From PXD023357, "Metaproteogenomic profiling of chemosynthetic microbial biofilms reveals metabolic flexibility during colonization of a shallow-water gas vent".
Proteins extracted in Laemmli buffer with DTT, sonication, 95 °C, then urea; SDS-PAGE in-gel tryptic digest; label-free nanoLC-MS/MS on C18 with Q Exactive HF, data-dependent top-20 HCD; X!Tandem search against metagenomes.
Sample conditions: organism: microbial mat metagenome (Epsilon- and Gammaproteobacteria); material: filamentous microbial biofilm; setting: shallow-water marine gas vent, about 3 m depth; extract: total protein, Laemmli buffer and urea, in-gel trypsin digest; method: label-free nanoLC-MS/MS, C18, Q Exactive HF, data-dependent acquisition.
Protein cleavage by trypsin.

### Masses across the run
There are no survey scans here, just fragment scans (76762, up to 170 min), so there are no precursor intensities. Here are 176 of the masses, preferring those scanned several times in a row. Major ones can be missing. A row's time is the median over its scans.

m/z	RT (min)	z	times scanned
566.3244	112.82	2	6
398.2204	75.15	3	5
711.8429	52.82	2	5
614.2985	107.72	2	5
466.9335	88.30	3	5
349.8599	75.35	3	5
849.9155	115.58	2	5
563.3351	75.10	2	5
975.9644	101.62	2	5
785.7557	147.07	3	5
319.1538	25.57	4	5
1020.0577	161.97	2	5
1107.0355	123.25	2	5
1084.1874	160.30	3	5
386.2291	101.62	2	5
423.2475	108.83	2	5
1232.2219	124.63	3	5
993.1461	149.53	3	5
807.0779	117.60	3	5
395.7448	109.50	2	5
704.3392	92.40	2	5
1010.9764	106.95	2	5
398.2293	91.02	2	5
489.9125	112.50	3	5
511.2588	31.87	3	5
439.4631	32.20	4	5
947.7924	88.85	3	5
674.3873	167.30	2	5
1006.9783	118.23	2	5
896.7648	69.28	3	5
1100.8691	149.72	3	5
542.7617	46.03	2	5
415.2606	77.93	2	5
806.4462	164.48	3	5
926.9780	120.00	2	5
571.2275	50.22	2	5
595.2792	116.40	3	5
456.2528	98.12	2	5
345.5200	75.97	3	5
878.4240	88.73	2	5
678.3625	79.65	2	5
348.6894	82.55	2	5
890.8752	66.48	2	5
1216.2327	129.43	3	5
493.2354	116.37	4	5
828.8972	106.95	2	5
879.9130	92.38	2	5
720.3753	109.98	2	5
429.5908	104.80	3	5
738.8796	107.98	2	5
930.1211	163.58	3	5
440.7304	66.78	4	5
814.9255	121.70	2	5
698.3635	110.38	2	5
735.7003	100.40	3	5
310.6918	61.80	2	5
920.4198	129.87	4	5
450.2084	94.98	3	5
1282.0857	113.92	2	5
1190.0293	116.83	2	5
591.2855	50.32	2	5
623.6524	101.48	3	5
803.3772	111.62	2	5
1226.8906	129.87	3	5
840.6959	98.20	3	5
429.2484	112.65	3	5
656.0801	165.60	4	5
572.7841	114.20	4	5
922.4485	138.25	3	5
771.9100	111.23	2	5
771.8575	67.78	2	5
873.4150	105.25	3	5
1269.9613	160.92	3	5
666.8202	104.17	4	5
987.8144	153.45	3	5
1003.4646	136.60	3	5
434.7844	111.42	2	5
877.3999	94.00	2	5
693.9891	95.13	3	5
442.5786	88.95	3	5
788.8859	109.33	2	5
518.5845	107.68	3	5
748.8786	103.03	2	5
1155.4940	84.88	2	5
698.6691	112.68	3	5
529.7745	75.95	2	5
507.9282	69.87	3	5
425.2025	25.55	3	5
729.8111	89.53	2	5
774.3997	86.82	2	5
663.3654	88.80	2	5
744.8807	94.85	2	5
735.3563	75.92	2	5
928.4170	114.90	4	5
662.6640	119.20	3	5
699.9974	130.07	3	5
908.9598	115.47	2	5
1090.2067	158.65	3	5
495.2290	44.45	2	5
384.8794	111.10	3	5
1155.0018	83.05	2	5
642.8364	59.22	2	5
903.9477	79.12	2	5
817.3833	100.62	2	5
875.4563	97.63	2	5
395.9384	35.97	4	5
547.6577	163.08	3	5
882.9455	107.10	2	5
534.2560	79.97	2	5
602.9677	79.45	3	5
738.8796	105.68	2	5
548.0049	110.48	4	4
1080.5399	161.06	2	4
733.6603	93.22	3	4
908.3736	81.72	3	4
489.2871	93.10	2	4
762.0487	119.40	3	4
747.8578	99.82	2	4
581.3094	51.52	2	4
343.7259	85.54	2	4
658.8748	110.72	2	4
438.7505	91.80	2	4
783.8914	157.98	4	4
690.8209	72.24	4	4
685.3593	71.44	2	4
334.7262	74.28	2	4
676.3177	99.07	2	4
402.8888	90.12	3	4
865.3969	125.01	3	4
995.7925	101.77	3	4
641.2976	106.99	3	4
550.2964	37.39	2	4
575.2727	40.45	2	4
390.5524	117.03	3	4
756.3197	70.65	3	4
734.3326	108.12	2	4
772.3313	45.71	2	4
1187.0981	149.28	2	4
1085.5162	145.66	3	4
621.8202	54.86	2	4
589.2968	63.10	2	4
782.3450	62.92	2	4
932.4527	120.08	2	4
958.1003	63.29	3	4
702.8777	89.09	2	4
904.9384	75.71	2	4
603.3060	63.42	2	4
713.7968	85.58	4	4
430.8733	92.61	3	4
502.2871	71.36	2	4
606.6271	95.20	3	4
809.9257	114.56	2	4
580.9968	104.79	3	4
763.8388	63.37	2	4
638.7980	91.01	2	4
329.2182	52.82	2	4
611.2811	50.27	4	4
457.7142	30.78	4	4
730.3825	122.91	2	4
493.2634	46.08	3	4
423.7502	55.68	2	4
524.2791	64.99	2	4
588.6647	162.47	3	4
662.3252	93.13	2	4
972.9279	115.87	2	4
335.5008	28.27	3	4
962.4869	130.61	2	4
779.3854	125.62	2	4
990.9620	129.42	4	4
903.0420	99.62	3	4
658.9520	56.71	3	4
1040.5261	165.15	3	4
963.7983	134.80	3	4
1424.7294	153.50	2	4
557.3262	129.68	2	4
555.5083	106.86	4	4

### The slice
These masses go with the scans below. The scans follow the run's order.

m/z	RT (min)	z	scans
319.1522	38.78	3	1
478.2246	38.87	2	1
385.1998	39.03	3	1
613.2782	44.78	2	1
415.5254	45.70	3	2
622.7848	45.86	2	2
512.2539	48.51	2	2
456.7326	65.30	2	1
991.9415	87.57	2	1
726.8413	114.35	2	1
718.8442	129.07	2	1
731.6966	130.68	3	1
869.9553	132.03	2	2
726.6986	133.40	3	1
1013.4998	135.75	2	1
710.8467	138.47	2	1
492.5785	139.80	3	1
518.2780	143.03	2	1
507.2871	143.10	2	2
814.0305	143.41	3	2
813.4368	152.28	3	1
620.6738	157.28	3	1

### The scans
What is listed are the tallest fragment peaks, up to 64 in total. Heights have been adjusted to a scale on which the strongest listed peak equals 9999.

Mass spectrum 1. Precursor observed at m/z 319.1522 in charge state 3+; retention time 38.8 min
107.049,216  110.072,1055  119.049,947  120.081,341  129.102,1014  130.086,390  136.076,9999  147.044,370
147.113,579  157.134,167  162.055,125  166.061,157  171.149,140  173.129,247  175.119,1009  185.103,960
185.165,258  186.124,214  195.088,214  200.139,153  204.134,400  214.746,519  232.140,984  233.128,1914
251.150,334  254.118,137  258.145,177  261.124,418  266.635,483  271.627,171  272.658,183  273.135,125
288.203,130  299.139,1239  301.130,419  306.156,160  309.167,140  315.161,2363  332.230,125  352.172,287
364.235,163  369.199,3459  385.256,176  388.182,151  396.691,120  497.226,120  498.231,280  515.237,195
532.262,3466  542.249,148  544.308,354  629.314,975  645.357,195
What it could be:
  YYPYHGR - 99%
Marked peaks:
136.076	imm Y
532.262	y4
369.199	y3
315.161	y5^2
233.128	internal-YP-CO
299.139	a2
110.072	imm H
175.119	y1
232.140	y2
629.314	y5
185.103	y3^2
266.635	y4^2
301.130	internal-YH
261.124	internal-YP
352.172	y3-NH3
195.088	internal-HG
515.237	y4-NH3
388.182	y6-NH3^2
273.135	internal-YH-CO
396.691	y6^2

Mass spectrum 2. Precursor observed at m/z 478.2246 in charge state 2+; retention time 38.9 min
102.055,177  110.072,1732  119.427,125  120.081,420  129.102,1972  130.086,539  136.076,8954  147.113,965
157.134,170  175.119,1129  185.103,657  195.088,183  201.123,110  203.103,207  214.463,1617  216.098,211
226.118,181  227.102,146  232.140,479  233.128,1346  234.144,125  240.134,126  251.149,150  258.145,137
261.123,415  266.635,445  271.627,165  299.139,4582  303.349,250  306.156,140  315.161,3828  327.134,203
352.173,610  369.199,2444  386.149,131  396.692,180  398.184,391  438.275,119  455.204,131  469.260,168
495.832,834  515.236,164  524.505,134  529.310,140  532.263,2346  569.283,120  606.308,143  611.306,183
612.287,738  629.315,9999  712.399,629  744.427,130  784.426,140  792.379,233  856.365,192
The same neutral mass as scan 1, in a different charge state and at about the same time. Recurring here: that scan's y1, y2, y3, y4, y4^2, y5, y5^2 and y6^2.
What it could be:
  YYPYHGR - 99%
Marked peaks:
629.315	y5
136.076	imm Y
299.139	a2
315.161	y5^2
369.199	y3
532.263	y4
110.072	imm H
233.128	internal-YP-CO
175.119	y1
612.287	y5-NH3
352.173	y3-NH3
232.140	y2
266.635	y4^2
261.123	internal-YP
398.184	internal-PYH
792.379	y6
327.134	b2
195.088	internal-HG
396.692	y6^2
515.236	y4-NH3
455.204	internal-PYHG

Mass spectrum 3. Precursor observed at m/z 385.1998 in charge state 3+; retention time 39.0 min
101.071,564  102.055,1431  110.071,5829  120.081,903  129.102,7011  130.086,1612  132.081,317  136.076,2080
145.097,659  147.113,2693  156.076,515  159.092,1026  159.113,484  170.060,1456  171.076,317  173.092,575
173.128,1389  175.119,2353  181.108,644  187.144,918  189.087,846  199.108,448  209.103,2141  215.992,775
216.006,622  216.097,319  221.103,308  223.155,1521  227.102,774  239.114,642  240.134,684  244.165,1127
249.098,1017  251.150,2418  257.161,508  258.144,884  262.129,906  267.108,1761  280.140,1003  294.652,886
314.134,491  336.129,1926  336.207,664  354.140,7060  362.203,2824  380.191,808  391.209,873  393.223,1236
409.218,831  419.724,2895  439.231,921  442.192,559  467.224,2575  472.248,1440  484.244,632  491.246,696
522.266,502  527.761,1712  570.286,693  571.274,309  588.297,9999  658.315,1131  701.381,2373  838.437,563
What it could be:
  VSEHLPESQK - 99%
Marked peaks:
588.297	y5
354.140	internal-SEH
129.102	y1-H2O
110.071	imm H
419.724	y7^2
362.203	y3
147.113	y1
467.224	internal-SEHL
701.381	y6
336.129	internal-SEH-H2O
527.761	y9^2
130.086	y1-NH3
102.055	imm E
294.652	y5^2
258.144	y2-NH3
380.191	internal-EHL
491.246	y4
570.286	y5-H2O
484.244	y8^2
173.092	y3-NH3^2
101.071	imm Q
838.437	y7
442.192	internal-PESQ
257.161	y2-H2O
314.134	internal-PES
159.113	a2
571.274	y5-NH3

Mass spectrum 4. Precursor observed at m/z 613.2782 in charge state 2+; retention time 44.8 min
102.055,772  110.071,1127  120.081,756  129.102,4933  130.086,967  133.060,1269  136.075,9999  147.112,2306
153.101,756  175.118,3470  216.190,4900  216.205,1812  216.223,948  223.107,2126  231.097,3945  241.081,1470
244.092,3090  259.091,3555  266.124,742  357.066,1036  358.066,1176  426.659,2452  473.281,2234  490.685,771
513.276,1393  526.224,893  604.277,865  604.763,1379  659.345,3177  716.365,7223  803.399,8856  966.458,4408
What it could be:
  EEYSGGEGQLR picked at isotope +1 - 99%
Marked peaks:
136.075	imm Y
803.399	y8
716.365	y7
966.458	y9
231.097	a2
259.091	b2
175.118	y1
659.345	y6
244.092	internal-GGE
473.281	y4
241.081	b2-H2O
102.055	a1

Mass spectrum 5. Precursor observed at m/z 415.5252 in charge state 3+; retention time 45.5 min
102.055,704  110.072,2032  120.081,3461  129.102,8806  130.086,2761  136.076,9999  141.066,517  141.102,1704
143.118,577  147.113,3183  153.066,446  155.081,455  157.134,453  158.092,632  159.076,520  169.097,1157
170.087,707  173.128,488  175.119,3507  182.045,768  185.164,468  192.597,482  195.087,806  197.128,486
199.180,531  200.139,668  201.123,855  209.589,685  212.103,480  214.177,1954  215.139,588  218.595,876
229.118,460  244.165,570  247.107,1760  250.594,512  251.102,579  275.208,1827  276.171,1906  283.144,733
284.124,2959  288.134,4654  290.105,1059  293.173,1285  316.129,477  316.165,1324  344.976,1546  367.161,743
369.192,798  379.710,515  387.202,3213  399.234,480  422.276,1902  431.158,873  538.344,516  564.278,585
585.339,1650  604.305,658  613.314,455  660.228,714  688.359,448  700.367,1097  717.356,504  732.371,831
What it could be:
  PADM[Oxidation]NDYFKK - 99%
Marked peaks:
136.076	imm Y
129.102	y1-H2O
120.081	imm F
147.113	y1
284.124	b3
130.086	y1-NH3
422.276	y3
275.208	y2
141.102	a2
585.339	y4
293.173	y4^2
169.097	b2
700.367	y5
431.158	b4
367.161	b4-CH4SO
660.228	b6

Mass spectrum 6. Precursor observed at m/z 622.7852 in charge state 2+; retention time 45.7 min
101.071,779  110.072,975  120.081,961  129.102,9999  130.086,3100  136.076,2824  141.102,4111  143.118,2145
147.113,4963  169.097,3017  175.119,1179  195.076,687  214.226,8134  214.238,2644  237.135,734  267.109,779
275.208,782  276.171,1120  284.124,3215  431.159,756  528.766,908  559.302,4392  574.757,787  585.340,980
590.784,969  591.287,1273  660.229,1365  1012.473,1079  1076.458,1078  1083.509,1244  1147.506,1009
The same neutral mass as scan 5, in a different charge state and at about the same time. The peaks in common include scan 5's b2, b3, b4, b6, y1, y2 and y4.
What it could be:
  PADM[Oxidation]NDYFKK - 99%
Marked peaks:
129.102	y1-H2O
147.113	y1
141.102	a2
284.124	b3
130.086	y1-NH3
169.097	b2
136.076	imm Y
660.229	b6
591.287	p-CH4SO^2 13C
1083.509	y9-CH4SO
276.171	internal-FK
1012.473	y8-CH4SO
1147.506	y9
585.340	y4
590.784	p-CH4SO^2
120.081	imm F
275.208	y2
431.159	b4

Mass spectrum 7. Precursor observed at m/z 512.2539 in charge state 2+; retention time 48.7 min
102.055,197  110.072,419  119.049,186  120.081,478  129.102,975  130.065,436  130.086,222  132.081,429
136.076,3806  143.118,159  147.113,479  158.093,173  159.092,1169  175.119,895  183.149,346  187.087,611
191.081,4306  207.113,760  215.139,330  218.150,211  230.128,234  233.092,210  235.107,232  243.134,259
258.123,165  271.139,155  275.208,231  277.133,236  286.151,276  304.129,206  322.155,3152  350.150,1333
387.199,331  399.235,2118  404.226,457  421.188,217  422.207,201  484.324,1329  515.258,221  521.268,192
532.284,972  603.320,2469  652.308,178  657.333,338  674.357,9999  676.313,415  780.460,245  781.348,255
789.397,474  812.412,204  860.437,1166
What it could be:
  YWAAQTQR - 99%
Marked peaks:
674.357	y6
136.076	imm Y
322.155	a2
603.320	y5
350.150	b2
159.092	imm W
860.437	y7
532.284	y4
175.119	y1
404.226	y3
657.333	y6-NH3
387.199	y3-NH3
286.151	y2-NH3
230.128	internal-WA-CO
515.258	y4-NH3
421.188	b3
422.207	y7-NH3^2
158.093	y1-NH3
258.123	internal-WA
271.139	internal-AAQ

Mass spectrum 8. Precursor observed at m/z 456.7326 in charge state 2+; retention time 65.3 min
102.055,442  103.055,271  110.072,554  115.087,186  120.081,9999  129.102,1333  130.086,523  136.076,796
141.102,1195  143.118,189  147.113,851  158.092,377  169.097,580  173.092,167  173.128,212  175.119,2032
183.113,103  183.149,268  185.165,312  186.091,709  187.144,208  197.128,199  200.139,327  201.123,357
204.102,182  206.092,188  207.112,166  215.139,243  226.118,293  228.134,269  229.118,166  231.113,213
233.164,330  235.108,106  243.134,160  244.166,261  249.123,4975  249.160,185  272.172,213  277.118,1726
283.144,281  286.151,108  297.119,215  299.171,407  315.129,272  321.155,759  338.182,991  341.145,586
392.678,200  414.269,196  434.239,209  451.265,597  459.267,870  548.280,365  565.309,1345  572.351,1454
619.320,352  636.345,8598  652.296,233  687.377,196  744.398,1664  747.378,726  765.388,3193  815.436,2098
What it could be:
  FEANIYR - 99%
Marked peaks:
120.081	imm F
636.345	y5
249.123	a2
765.388	y6
175.119	y1
277.118	b2
565.309	y4
338.182	y2
136.076	imm Y
321.155	y2-NH3
747.378	y6-H2O
451.265	y3
102.055	imm E
299.171	internal-ANI
158.092	y1-NH3
548.280	y4-NH3
619.320	y5-NH3
200.139	internal-NI-CO
315.129	internal-EAN
228.134	internal-NI
297.119	internal-EAN-H2O
434.239	y3-NH3

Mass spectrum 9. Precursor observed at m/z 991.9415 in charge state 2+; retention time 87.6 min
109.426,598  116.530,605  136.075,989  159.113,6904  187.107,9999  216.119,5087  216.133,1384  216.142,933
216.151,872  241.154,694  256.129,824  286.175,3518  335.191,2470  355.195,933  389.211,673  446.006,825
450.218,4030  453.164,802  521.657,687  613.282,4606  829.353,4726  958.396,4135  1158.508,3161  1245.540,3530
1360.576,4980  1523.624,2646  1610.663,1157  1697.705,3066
What it could be:
  SVVSSYDSSIESEYN[Deamidated]STK - 99%
Marked peaks:
187.107	b2
159.113	a2
1360.576	y12
829.353	y7
613.282	y5
958.396	y8
450.218	y4
1245.540	y11
286.175	b3
1158.508	y10
1697.705	y15
1523.624	y13
335.191	y3
1610.663	y14
136.075	imm Y
355.195	b4-H2O

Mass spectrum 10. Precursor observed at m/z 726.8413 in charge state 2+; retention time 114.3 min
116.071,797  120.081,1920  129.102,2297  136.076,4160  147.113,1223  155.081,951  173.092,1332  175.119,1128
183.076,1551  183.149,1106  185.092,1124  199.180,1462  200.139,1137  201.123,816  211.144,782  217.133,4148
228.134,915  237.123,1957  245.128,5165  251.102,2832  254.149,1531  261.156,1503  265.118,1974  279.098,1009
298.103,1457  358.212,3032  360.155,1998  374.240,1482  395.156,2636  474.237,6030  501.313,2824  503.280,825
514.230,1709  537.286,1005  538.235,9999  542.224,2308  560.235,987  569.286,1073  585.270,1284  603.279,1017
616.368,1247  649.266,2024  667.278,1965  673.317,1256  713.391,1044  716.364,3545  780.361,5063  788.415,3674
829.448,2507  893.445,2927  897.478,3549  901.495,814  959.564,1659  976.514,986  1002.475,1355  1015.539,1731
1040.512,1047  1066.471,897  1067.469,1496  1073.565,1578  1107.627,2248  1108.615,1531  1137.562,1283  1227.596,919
What it could be:
  EADPFILEPM[Oxidation]M[Oxidation]K - 99%
Marked peaks:
538.235	y4
474.237	y4-CH4SO
780.361	y6
716.364	y6-CH4SO
358.212	internal-PFI
893.445	y7
395.156	b4-H2O
829.448	y7-CH4SO
542.224	b5-H2O
129.102	y1-H2O
649.266	y5-H2O
360.155	internal-DPF
667.278	y5
120.081	imm F
1073.565	y9-CH4SO
183.076	b2-H2O
298.103	b3-H2O
173.092	a2
1137.562	y9
673.317	b6
147.113	y1
569.286	y9^2
1040.512	y8
603.279	y5-CH4SO
537.286	y9-CH4SO^2
560.235	b5
976.514	y8-CH4SO

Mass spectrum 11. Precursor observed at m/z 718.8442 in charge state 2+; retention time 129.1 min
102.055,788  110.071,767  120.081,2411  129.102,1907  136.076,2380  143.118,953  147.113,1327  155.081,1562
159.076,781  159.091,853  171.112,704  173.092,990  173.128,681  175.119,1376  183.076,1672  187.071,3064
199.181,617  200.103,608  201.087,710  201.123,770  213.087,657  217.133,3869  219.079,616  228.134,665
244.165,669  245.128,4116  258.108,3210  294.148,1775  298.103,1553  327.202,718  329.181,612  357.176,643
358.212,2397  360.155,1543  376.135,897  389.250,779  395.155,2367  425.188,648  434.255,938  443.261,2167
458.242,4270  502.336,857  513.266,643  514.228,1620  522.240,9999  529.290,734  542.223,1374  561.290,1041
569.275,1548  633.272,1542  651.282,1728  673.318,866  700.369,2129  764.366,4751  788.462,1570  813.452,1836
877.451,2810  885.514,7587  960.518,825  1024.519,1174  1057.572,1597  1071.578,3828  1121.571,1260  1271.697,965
Relative to scan 10, the neutral mass is about 15.99 Da lighter. Shared peaks include that scan's b6 and y1. Shifted by that mass: scan 10's y4 to 522.240, y5 to 651.282, y6 to 764.366, y7 to 877.451, y8 to 1024.519.
What it could be:
  EADPFILEPMM[Oxidation]K - 95%
Marked peaks:
522.240	y4
764.366	y6
458.242	y4-CH4SO
877.451	y7
120.081	imm F
358.212	internal-PFI
395.155	b4-H2O
700.369	y6-CH4SO
129.102	y1-H2O
813.452	y7-CH4SO
294.148	y2
651.282	y5
183.076	b2-H2O
1057.572	y9-CH4SO
298.103	b3-H2O
360.155	internal-DPF
633.272	y5-H2O
542.223	b5-H2O
147.113	y1
1121.571	y9
1024.519	y8
561.290	y9^2
173.092	a2
376.135	internal-PMM[Oxidation]
673.318	b6
960.518	y8-CH4SO
102.055	a1
529.290	y9-CH4SO^2
201.087	b2
425.188	y3

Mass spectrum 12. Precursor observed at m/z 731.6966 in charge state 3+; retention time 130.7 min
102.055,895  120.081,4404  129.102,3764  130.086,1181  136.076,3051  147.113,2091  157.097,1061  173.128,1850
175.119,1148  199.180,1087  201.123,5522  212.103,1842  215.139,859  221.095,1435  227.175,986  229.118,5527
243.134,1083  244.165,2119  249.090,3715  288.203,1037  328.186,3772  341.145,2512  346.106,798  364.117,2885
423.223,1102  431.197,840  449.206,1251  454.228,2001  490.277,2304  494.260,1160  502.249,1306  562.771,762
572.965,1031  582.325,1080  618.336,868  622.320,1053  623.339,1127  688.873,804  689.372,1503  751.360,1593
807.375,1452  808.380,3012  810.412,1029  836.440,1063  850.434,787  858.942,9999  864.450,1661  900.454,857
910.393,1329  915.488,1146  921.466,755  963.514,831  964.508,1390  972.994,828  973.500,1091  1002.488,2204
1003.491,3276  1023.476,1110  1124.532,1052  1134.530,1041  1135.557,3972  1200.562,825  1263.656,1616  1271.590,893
What it could be:
  M[Oxidation]TDIPNELKGDVIEQAFEK - 99%
Marked peaks:
858.942	y15^2
120.081	imm F
1135.557	y10
328.186	internal-DVI
129.102	y1-H2O
249.090	b2
364.117	b3
341.145	internal-PNE
147.113	y1
454.228	internal-IPNE
864.450	y7
1263.656	y11
751.360	y6
221.095	a2
130.086	y1-NH3
494.260	y4
915.488	y16^2
423.223	y3
973.500	y17^2 13C
582.325	internal-PNELK
622.320	y5
810.412	y14^2
102.055	imm E
963.514	y8
972.994	y17^2
688.873	y12^2
346.106	b3-H2O
850.434	y15-NH3^2

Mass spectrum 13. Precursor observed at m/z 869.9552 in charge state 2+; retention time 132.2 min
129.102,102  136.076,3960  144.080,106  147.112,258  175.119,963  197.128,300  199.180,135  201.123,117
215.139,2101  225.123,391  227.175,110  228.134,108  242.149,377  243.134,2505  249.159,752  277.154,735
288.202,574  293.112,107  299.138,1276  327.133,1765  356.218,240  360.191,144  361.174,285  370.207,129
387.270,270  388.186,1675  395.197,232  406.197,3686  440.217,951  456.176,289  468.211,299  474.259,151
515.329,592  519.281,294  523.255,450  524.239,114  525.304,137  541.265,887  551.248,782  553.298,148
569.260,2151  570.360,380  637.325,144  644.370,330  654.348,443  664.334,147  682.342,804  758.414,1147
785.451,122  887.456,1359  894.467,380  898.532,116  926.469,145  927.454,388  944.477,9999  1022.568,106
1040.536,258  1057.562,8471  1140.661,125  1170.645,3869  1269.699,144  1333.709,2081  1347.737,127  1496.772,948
What it could be: unassigned

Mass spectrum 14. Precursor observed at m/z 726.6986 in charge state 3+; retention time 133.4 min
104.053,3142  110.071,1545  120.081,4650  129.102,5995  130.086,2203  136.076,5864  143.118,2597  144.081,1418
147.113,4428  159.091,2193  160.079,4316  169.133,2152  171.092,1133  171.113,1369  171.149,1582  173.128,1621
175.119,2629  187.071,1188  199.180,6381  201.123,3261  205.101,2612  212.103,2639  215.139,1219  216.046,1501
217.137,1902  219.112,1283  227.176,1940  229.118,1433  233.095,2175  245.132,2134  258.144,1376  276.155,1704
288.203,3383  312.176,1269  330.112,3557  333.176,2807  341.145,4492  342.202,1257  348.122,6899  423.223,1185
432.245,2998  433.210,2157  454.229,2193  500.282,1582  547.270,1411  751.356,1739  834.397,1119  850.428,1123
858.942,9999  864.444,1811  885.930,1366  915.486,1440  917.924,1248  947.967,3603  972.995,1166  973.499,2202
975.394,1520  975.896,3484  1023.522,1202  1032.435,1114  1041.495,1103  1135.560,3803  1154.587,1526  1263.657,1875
What it could be:
  MTDIPNELKGDVIEQAFEK picked at isotope +1 - 99%
Marked peaks:
858.942	y15^2
348.122	b3
129.102	y1-H2O
120.081	imm F
341.145	internal-PNE
147.113	y1
1135.560	y10
330.112	b3-H2O
104.053	imm M
205.101	a2
130.086	y1-NH3
973.499	y17^2 13C
454.229	internal-IPNE
233.095	b2
1263.657	y11
864.444	y7
751.356	y6
276.155	y2
915.486	y16^2
258.144	y2-H2O
342.202	internal-VIE
1023.522	y18^2
423.223	y3
972.995	y17^2
850.428	y15-NH3^2

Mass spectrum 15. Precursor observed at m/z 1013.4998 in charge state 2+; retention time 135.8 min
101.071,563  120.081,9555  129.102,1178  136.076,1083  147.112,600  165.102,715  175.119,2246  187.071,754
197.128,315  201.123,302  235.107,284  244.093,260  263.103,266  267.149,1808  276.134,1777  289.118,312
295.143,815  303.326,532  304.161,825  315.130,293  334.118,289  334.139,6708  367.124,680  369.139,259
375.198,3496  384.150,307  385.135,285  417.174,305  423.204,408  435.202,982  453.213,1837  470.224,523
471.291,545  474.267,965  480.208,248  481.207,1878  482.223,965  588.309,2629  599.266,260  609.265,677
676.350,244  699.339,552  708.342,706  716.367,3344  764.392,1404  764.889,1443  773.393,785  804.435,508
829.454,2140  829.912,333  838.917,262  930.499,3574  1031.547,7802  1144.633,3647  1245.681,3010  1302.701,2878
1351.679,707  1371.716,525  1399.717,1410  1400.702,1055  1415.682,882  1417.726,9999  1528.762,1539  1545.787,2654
What it could be: none found

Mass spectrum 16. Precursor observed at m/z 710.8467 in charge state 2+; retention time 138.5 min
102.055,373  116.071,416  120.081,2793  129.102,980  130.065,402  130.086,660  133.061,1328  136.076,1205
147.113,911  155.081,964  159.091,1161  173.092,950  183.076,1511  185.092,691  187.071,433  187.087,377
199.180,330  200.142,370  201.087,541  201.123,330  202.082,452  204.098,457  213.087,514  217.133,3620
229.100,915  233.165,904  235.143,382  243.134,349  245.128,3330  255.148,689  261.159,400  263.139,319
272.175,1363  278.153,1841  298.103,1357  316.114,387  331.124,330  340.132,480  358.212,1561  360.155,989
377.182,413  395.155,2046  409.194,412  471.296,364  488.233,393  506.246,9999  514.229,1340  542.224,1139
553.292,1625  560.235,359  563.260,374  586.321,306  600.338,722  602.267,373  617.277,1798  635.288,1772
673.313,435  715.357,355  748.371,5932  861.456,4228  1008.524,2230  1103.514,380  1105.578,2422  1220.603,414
Relative to scan 11, the neutral mass is about 15.99 Da lighter. Recurring here: scan 11's b2, b6 and y1. Shifted by that mass: that scan's y2 to 278.153, y3 to 409.194, y4 to 506.246, y5 to 635.288, y6 to 748.371.
What it could be:
  EADPFILEPMMK - 99%
Marked peaks:
506.246	y4
748.371	y6
861.456	y7
217.133	internal-PF-CO
245.128	internal-PF
120.081	imm F
1105.578	y9
1008.524	y8
395.155	b4-H2O
278.153	y2
617.277	y5-H2O
635.288	y5
553.292	y9^2
358.212	internal-PFI
183.076	b2-H2O
298.103	b3-H2O
542.224	b5-H2O
360.155	internal-DPF
129.102	y1-H2O
173.092	a2
229.100	internal-PM
147.113	y1
233.165	internal-FI-CO
600.338	internal-PFILE
185.092	internal-DP-CO
130.086	y1-NH3
201.087	b2
213.087	internal-DP
673.313	b6
187.071	internal-AD
1220.603	y10
409.194	y3
261.159	internal-FI
488.233	y4-H2O
316.114	b3
102.055	a1
471.296	internal-PFIL
560.235	b5
243.134	internal-LE

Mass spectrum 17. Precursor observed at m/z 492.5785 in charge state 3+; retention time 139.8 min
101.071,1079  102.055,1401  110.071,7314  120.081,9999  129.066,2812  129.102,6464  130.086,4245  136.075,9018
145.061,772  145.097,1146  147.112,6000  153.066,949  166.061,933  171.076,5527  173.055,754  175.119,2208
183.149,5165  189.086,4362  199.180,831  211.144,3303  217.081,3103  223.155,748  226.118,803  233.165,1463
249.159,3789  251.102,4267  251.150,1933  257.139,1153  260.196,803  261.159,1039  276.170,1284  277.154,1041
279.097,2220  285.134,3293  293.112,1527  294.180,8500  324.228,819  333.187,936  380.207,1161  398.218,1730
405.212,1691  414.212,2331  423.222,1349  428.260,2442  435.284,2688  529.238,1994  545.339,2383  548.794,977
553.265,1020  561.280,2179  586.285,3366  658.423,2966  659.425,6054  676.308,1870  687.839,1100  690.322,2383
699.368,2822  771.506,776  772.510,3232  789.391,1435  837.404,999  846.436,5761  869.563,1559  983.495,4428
What it could be:
  TDYIHFLYEFK - 99%
Marked peaks:
120.081	imm F
136.075	imm Y
294.180	y2
110.071	imm H
129.102	y1-H2O
147.112	y1
846.436	y6
983.495	y7
189.086	a2
251.102	internal-DY-CO
130.086	y1-NH3
586.285	y4
285.134	y4-NH3^2
217.081	b2
699.368	y5
414.212	internal-YIH
279.097	internal-DY
561.280	internal-YIHF
529.238	internal-DYIH
251.150	internal-IH
398.218	internal-IHF
405.212	y3-H2O
293.112	internal-YE
233.165	internal-FL-CO
102.055	imm E
423.222	y3
276.170	y2-H2O
687.839	y10^2
277.154	y2-NH3
261.159	internal-FL
553.265	internal-FLYE
548.794	y8^2
223.155	internal-IH-CO

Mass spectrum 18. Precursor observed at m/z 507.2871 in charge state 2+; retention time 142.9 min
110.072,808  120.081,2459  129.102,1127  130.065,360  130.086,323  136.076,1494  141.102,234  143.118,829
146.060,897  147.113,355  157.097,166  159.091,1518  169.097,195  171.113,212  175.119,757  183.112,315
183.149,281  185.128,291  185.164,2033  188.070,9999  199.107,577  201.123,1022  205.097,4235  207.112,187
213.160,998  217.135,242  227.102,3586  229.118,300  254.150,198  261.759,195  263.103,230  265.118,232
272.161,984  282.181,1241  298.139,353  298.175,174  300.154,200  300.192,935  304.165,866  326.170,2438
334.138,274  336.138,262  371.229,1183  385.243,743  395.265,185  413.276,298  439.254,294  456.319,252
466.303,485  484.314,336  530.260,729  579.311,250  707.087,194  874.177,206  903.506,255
What it could be:
  IVSLAPEVW - 90%
Marked peaks:
205.097	y1
326.170	internal-PEV
185.164	a2
159.091	imm W
282.181	b3-H2O
371.229	internal-VSLA
213.160	b2
272.161	internal-SLA
300.192	b3
304.165	y2
530.260	y4
466.303	b5-H2O
298.139	internal-APE
484.314	b5
413.276	b4
456.319	a5
254.150	internal-SLA-H2O
395.265	b4-H2O

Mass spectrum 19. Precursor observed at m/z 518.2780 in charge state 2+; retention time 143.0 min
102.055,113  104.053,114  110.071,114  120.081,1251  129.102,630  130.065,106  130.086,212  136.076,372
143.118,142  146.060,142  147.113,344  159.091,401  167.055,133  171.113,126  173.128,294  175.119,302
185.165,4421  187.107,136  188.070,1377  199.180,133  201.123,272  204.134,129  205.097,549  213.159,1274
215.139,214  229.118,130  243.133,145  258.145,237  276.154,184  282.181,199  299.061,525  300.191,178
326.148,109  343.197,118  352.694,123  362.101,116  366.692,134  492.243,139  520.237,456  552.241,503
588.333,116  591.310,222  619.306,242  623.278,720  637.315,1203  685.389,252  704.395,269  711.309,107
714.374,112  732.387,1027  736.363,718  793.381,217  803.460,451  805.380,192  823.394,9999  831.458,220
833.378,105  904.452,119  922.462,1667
Relative to scan 18, this peptide measures about 21.98 Da heavier. Shared peaks include scan 18's b2, b3 and y1. Shifted by that mass: scan 18's y4 to 552.241.
What it could be:
  IVSLAPEVW + a sodium ion in place of a proton (+21.982 Da) (site open) - 90%
Marked peaks:
823.394	y7
185.165	a2
922.462	y8
213.159	b2
732.387	b7
623.278	y5
736.363	y6
205.097	y1
552.241	y4
803.460	a8
159.091	imm W
173.128	internal-SL-CO
201.123	internal-SL
704.395	a7
831.458	b8
282.181	b3-H2O
805.380	y7-H2O
300.191	b3
187.107	internal-VS
904.452	y8-H2O
714.374	b7-H2O

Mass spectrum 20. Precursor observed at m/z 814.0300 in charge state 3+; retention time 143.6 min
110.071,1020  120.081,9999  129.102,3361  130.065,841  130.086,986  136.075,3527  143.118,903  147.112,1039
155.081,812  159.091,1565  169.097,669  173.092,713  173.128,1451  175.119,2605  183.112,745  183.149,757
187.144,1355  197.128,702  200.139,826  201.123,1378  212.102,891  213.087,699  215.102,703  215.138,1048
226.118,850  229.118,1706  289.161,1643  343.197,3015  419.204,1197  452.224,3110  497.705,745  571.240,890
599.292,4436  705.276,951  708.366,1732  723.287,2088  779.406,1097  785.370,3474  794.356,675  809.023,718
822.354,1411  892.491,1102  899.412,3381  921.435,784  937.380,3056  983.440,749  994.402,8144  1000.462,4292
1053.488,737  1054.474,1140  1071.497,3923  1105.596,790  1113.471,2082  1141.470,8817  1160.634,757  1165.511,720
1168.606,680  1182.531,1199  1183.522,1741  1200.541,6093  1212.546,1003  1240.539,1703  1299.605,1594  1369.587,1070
What it could be: no peptide assigned

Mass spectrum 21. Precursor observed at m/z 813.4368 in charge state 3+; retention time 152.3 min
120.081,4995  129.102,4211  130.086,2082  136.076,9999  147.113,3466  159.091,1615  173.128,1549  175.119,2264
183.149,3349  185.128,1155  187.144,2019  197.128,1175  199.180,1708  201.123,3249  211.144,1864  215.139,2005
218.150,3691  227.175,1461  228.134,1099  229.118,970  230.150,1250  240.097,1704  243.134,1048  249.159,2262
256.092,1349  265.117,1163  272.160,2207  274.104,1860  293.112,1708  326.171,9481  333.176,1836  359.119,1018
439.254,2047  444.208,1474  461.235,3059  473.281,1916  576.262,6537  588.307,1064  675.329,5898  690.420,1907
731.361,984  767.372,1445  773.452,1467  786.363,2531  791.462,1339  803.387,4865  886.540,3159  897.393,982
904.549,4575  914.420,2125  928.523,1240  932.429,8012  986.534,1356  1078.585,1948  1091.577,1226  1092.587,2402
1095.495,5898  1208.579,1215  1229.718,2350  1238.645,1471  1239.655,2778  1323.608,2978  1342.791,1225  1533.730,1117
What it could be:
  TKIFSITLPLDLYEQVDQDAK picked at isotope +1 - 99%
Marked peaks:
136.076	imm Y
326.171	internal-PLD
932.429	y8
576.262	y5
675.329	y6
1095.495	y9
120.081	imm F
803.387	y7
904.549	b8
129.102	y1-H2O
218.150	y2
147.113	y1
183.149	internal-LP-CO
201.123	y2-NH3
886.540	b8-H2O
461.235	y4
1323.608	y11
786.363	y7-NH3
1229.718	b11
914.420	y8-H2O
130.086	y1-NH3
439.254	internal-LPLD
187.144	internal-IT-CO
215.139	internal-IT
690.420	b6
211.144	internal-LP
333.176	y3
293.112	internal-YE
444.208	y4-NH3
773.452	b7-H2O
767.372	y13^2
791.462	b7
230.150	b2
1342.791	b12
1208.579	y10
197.128	internal-IT-H2O
265.117	internal-YE-CO
1533.730	y13
228.134	internal-QV
359.119	internal-DQD
731.361	internal-PLDLYE
229.118	internal-LD

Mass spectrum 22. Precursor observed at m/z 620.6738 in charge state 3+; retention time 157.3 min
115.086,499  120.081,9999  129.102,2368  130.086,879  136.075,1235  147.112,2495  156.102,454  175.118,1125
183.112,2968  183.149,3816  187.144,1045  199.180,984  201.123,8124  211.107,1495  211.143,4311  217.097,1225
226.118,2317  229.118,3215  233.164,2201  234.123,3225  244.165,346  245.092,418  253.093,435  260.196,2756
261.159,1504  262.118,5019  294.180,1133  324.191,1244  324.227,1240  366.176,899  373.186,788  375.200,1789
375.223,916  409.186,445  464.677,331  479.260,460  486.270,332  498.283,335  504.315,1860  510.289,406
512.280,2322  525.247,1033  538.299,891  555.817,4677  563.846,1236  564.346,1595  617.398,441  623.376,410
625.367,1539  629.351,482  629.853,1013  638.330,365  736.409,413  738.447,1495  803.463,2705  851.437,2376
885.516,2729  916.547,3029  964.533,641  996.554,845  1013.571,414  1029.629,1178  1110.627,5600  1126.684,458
What it could be:
  EVLFNFPQFLLHDIK - 99%
Marked peaks:
120.081	imm F
201.123	a2
1110.627	y9
262.118	internal-FN
555.817	y9^2
234.123	internal-FN-CO
229.118	b2
260.196	y2
885.516	y7
147.112	y1
129.102	y1-H2O
512.280	y4
226.118	internal-PQ
233.164	internal-LF-CO
375.200	internal-LFN
625.367	y5
261.159	internal-LF
211.107	b2-H2O
738.447	y6
324.191	b3-H2O
375.223	y3
366.176	internal-LHD
130.086	y1-NH3
996.554	y8-NH3
373.186	internal-FPQ
629.351	y10^2
479.260	internal-LLHD
409.186	internal-FNF
253.093	internal-HD
1013.571	y8
736.409	internal-PQFLLH
498.283	y8-H2O^2
486.270	internal-PQFL

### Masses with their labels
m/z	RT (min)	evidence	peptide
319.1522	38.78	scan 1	YYPYHGR
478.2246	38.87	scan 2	YYPYHGR
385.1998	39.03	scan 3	VSEHLPESQK
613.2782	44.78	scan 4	EEYSGGEGQLR picked at isotope +1
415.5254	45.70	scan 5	PADM[Oxidation]NDYFKK
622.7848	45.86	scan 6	PADM[Oxidation]NDYFKK
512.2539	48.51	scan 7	YWAAQTQR
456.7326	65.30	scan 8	FEANIYR
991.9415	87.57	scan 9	SVVSSYDSSIESEYN[Deamidated]STK
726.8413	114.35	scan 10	EADPFILEPM[Oxidation]M[Oxidation]K
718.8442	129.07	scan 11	EADPFILEPMM[Oxidation]K
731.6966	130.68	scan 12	M[Oxidation]TDIPNELKGDVIEQAFEK
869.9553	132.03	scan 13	unlabelled
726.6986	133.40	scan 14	MTDIPNELKGDVIEQAFEK picked at isotope +1
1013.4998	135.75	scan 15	unlabelled
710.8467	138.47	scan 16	EADPFILEPMMK
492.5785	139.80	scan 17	TDYIHFLYEFK
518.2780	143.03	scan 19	IVSLAPEVW with a sodium ion in place of a proton (+21.982 Da); the site is not settled
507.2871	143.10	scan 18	IVSLAPEVW
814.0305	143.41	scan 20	unlabelled
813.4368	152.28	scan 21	TKIFSITLPLDLYEQVDQDAK picked at isotope +1
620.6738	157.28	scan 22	EVLFNFPQFLLHDIK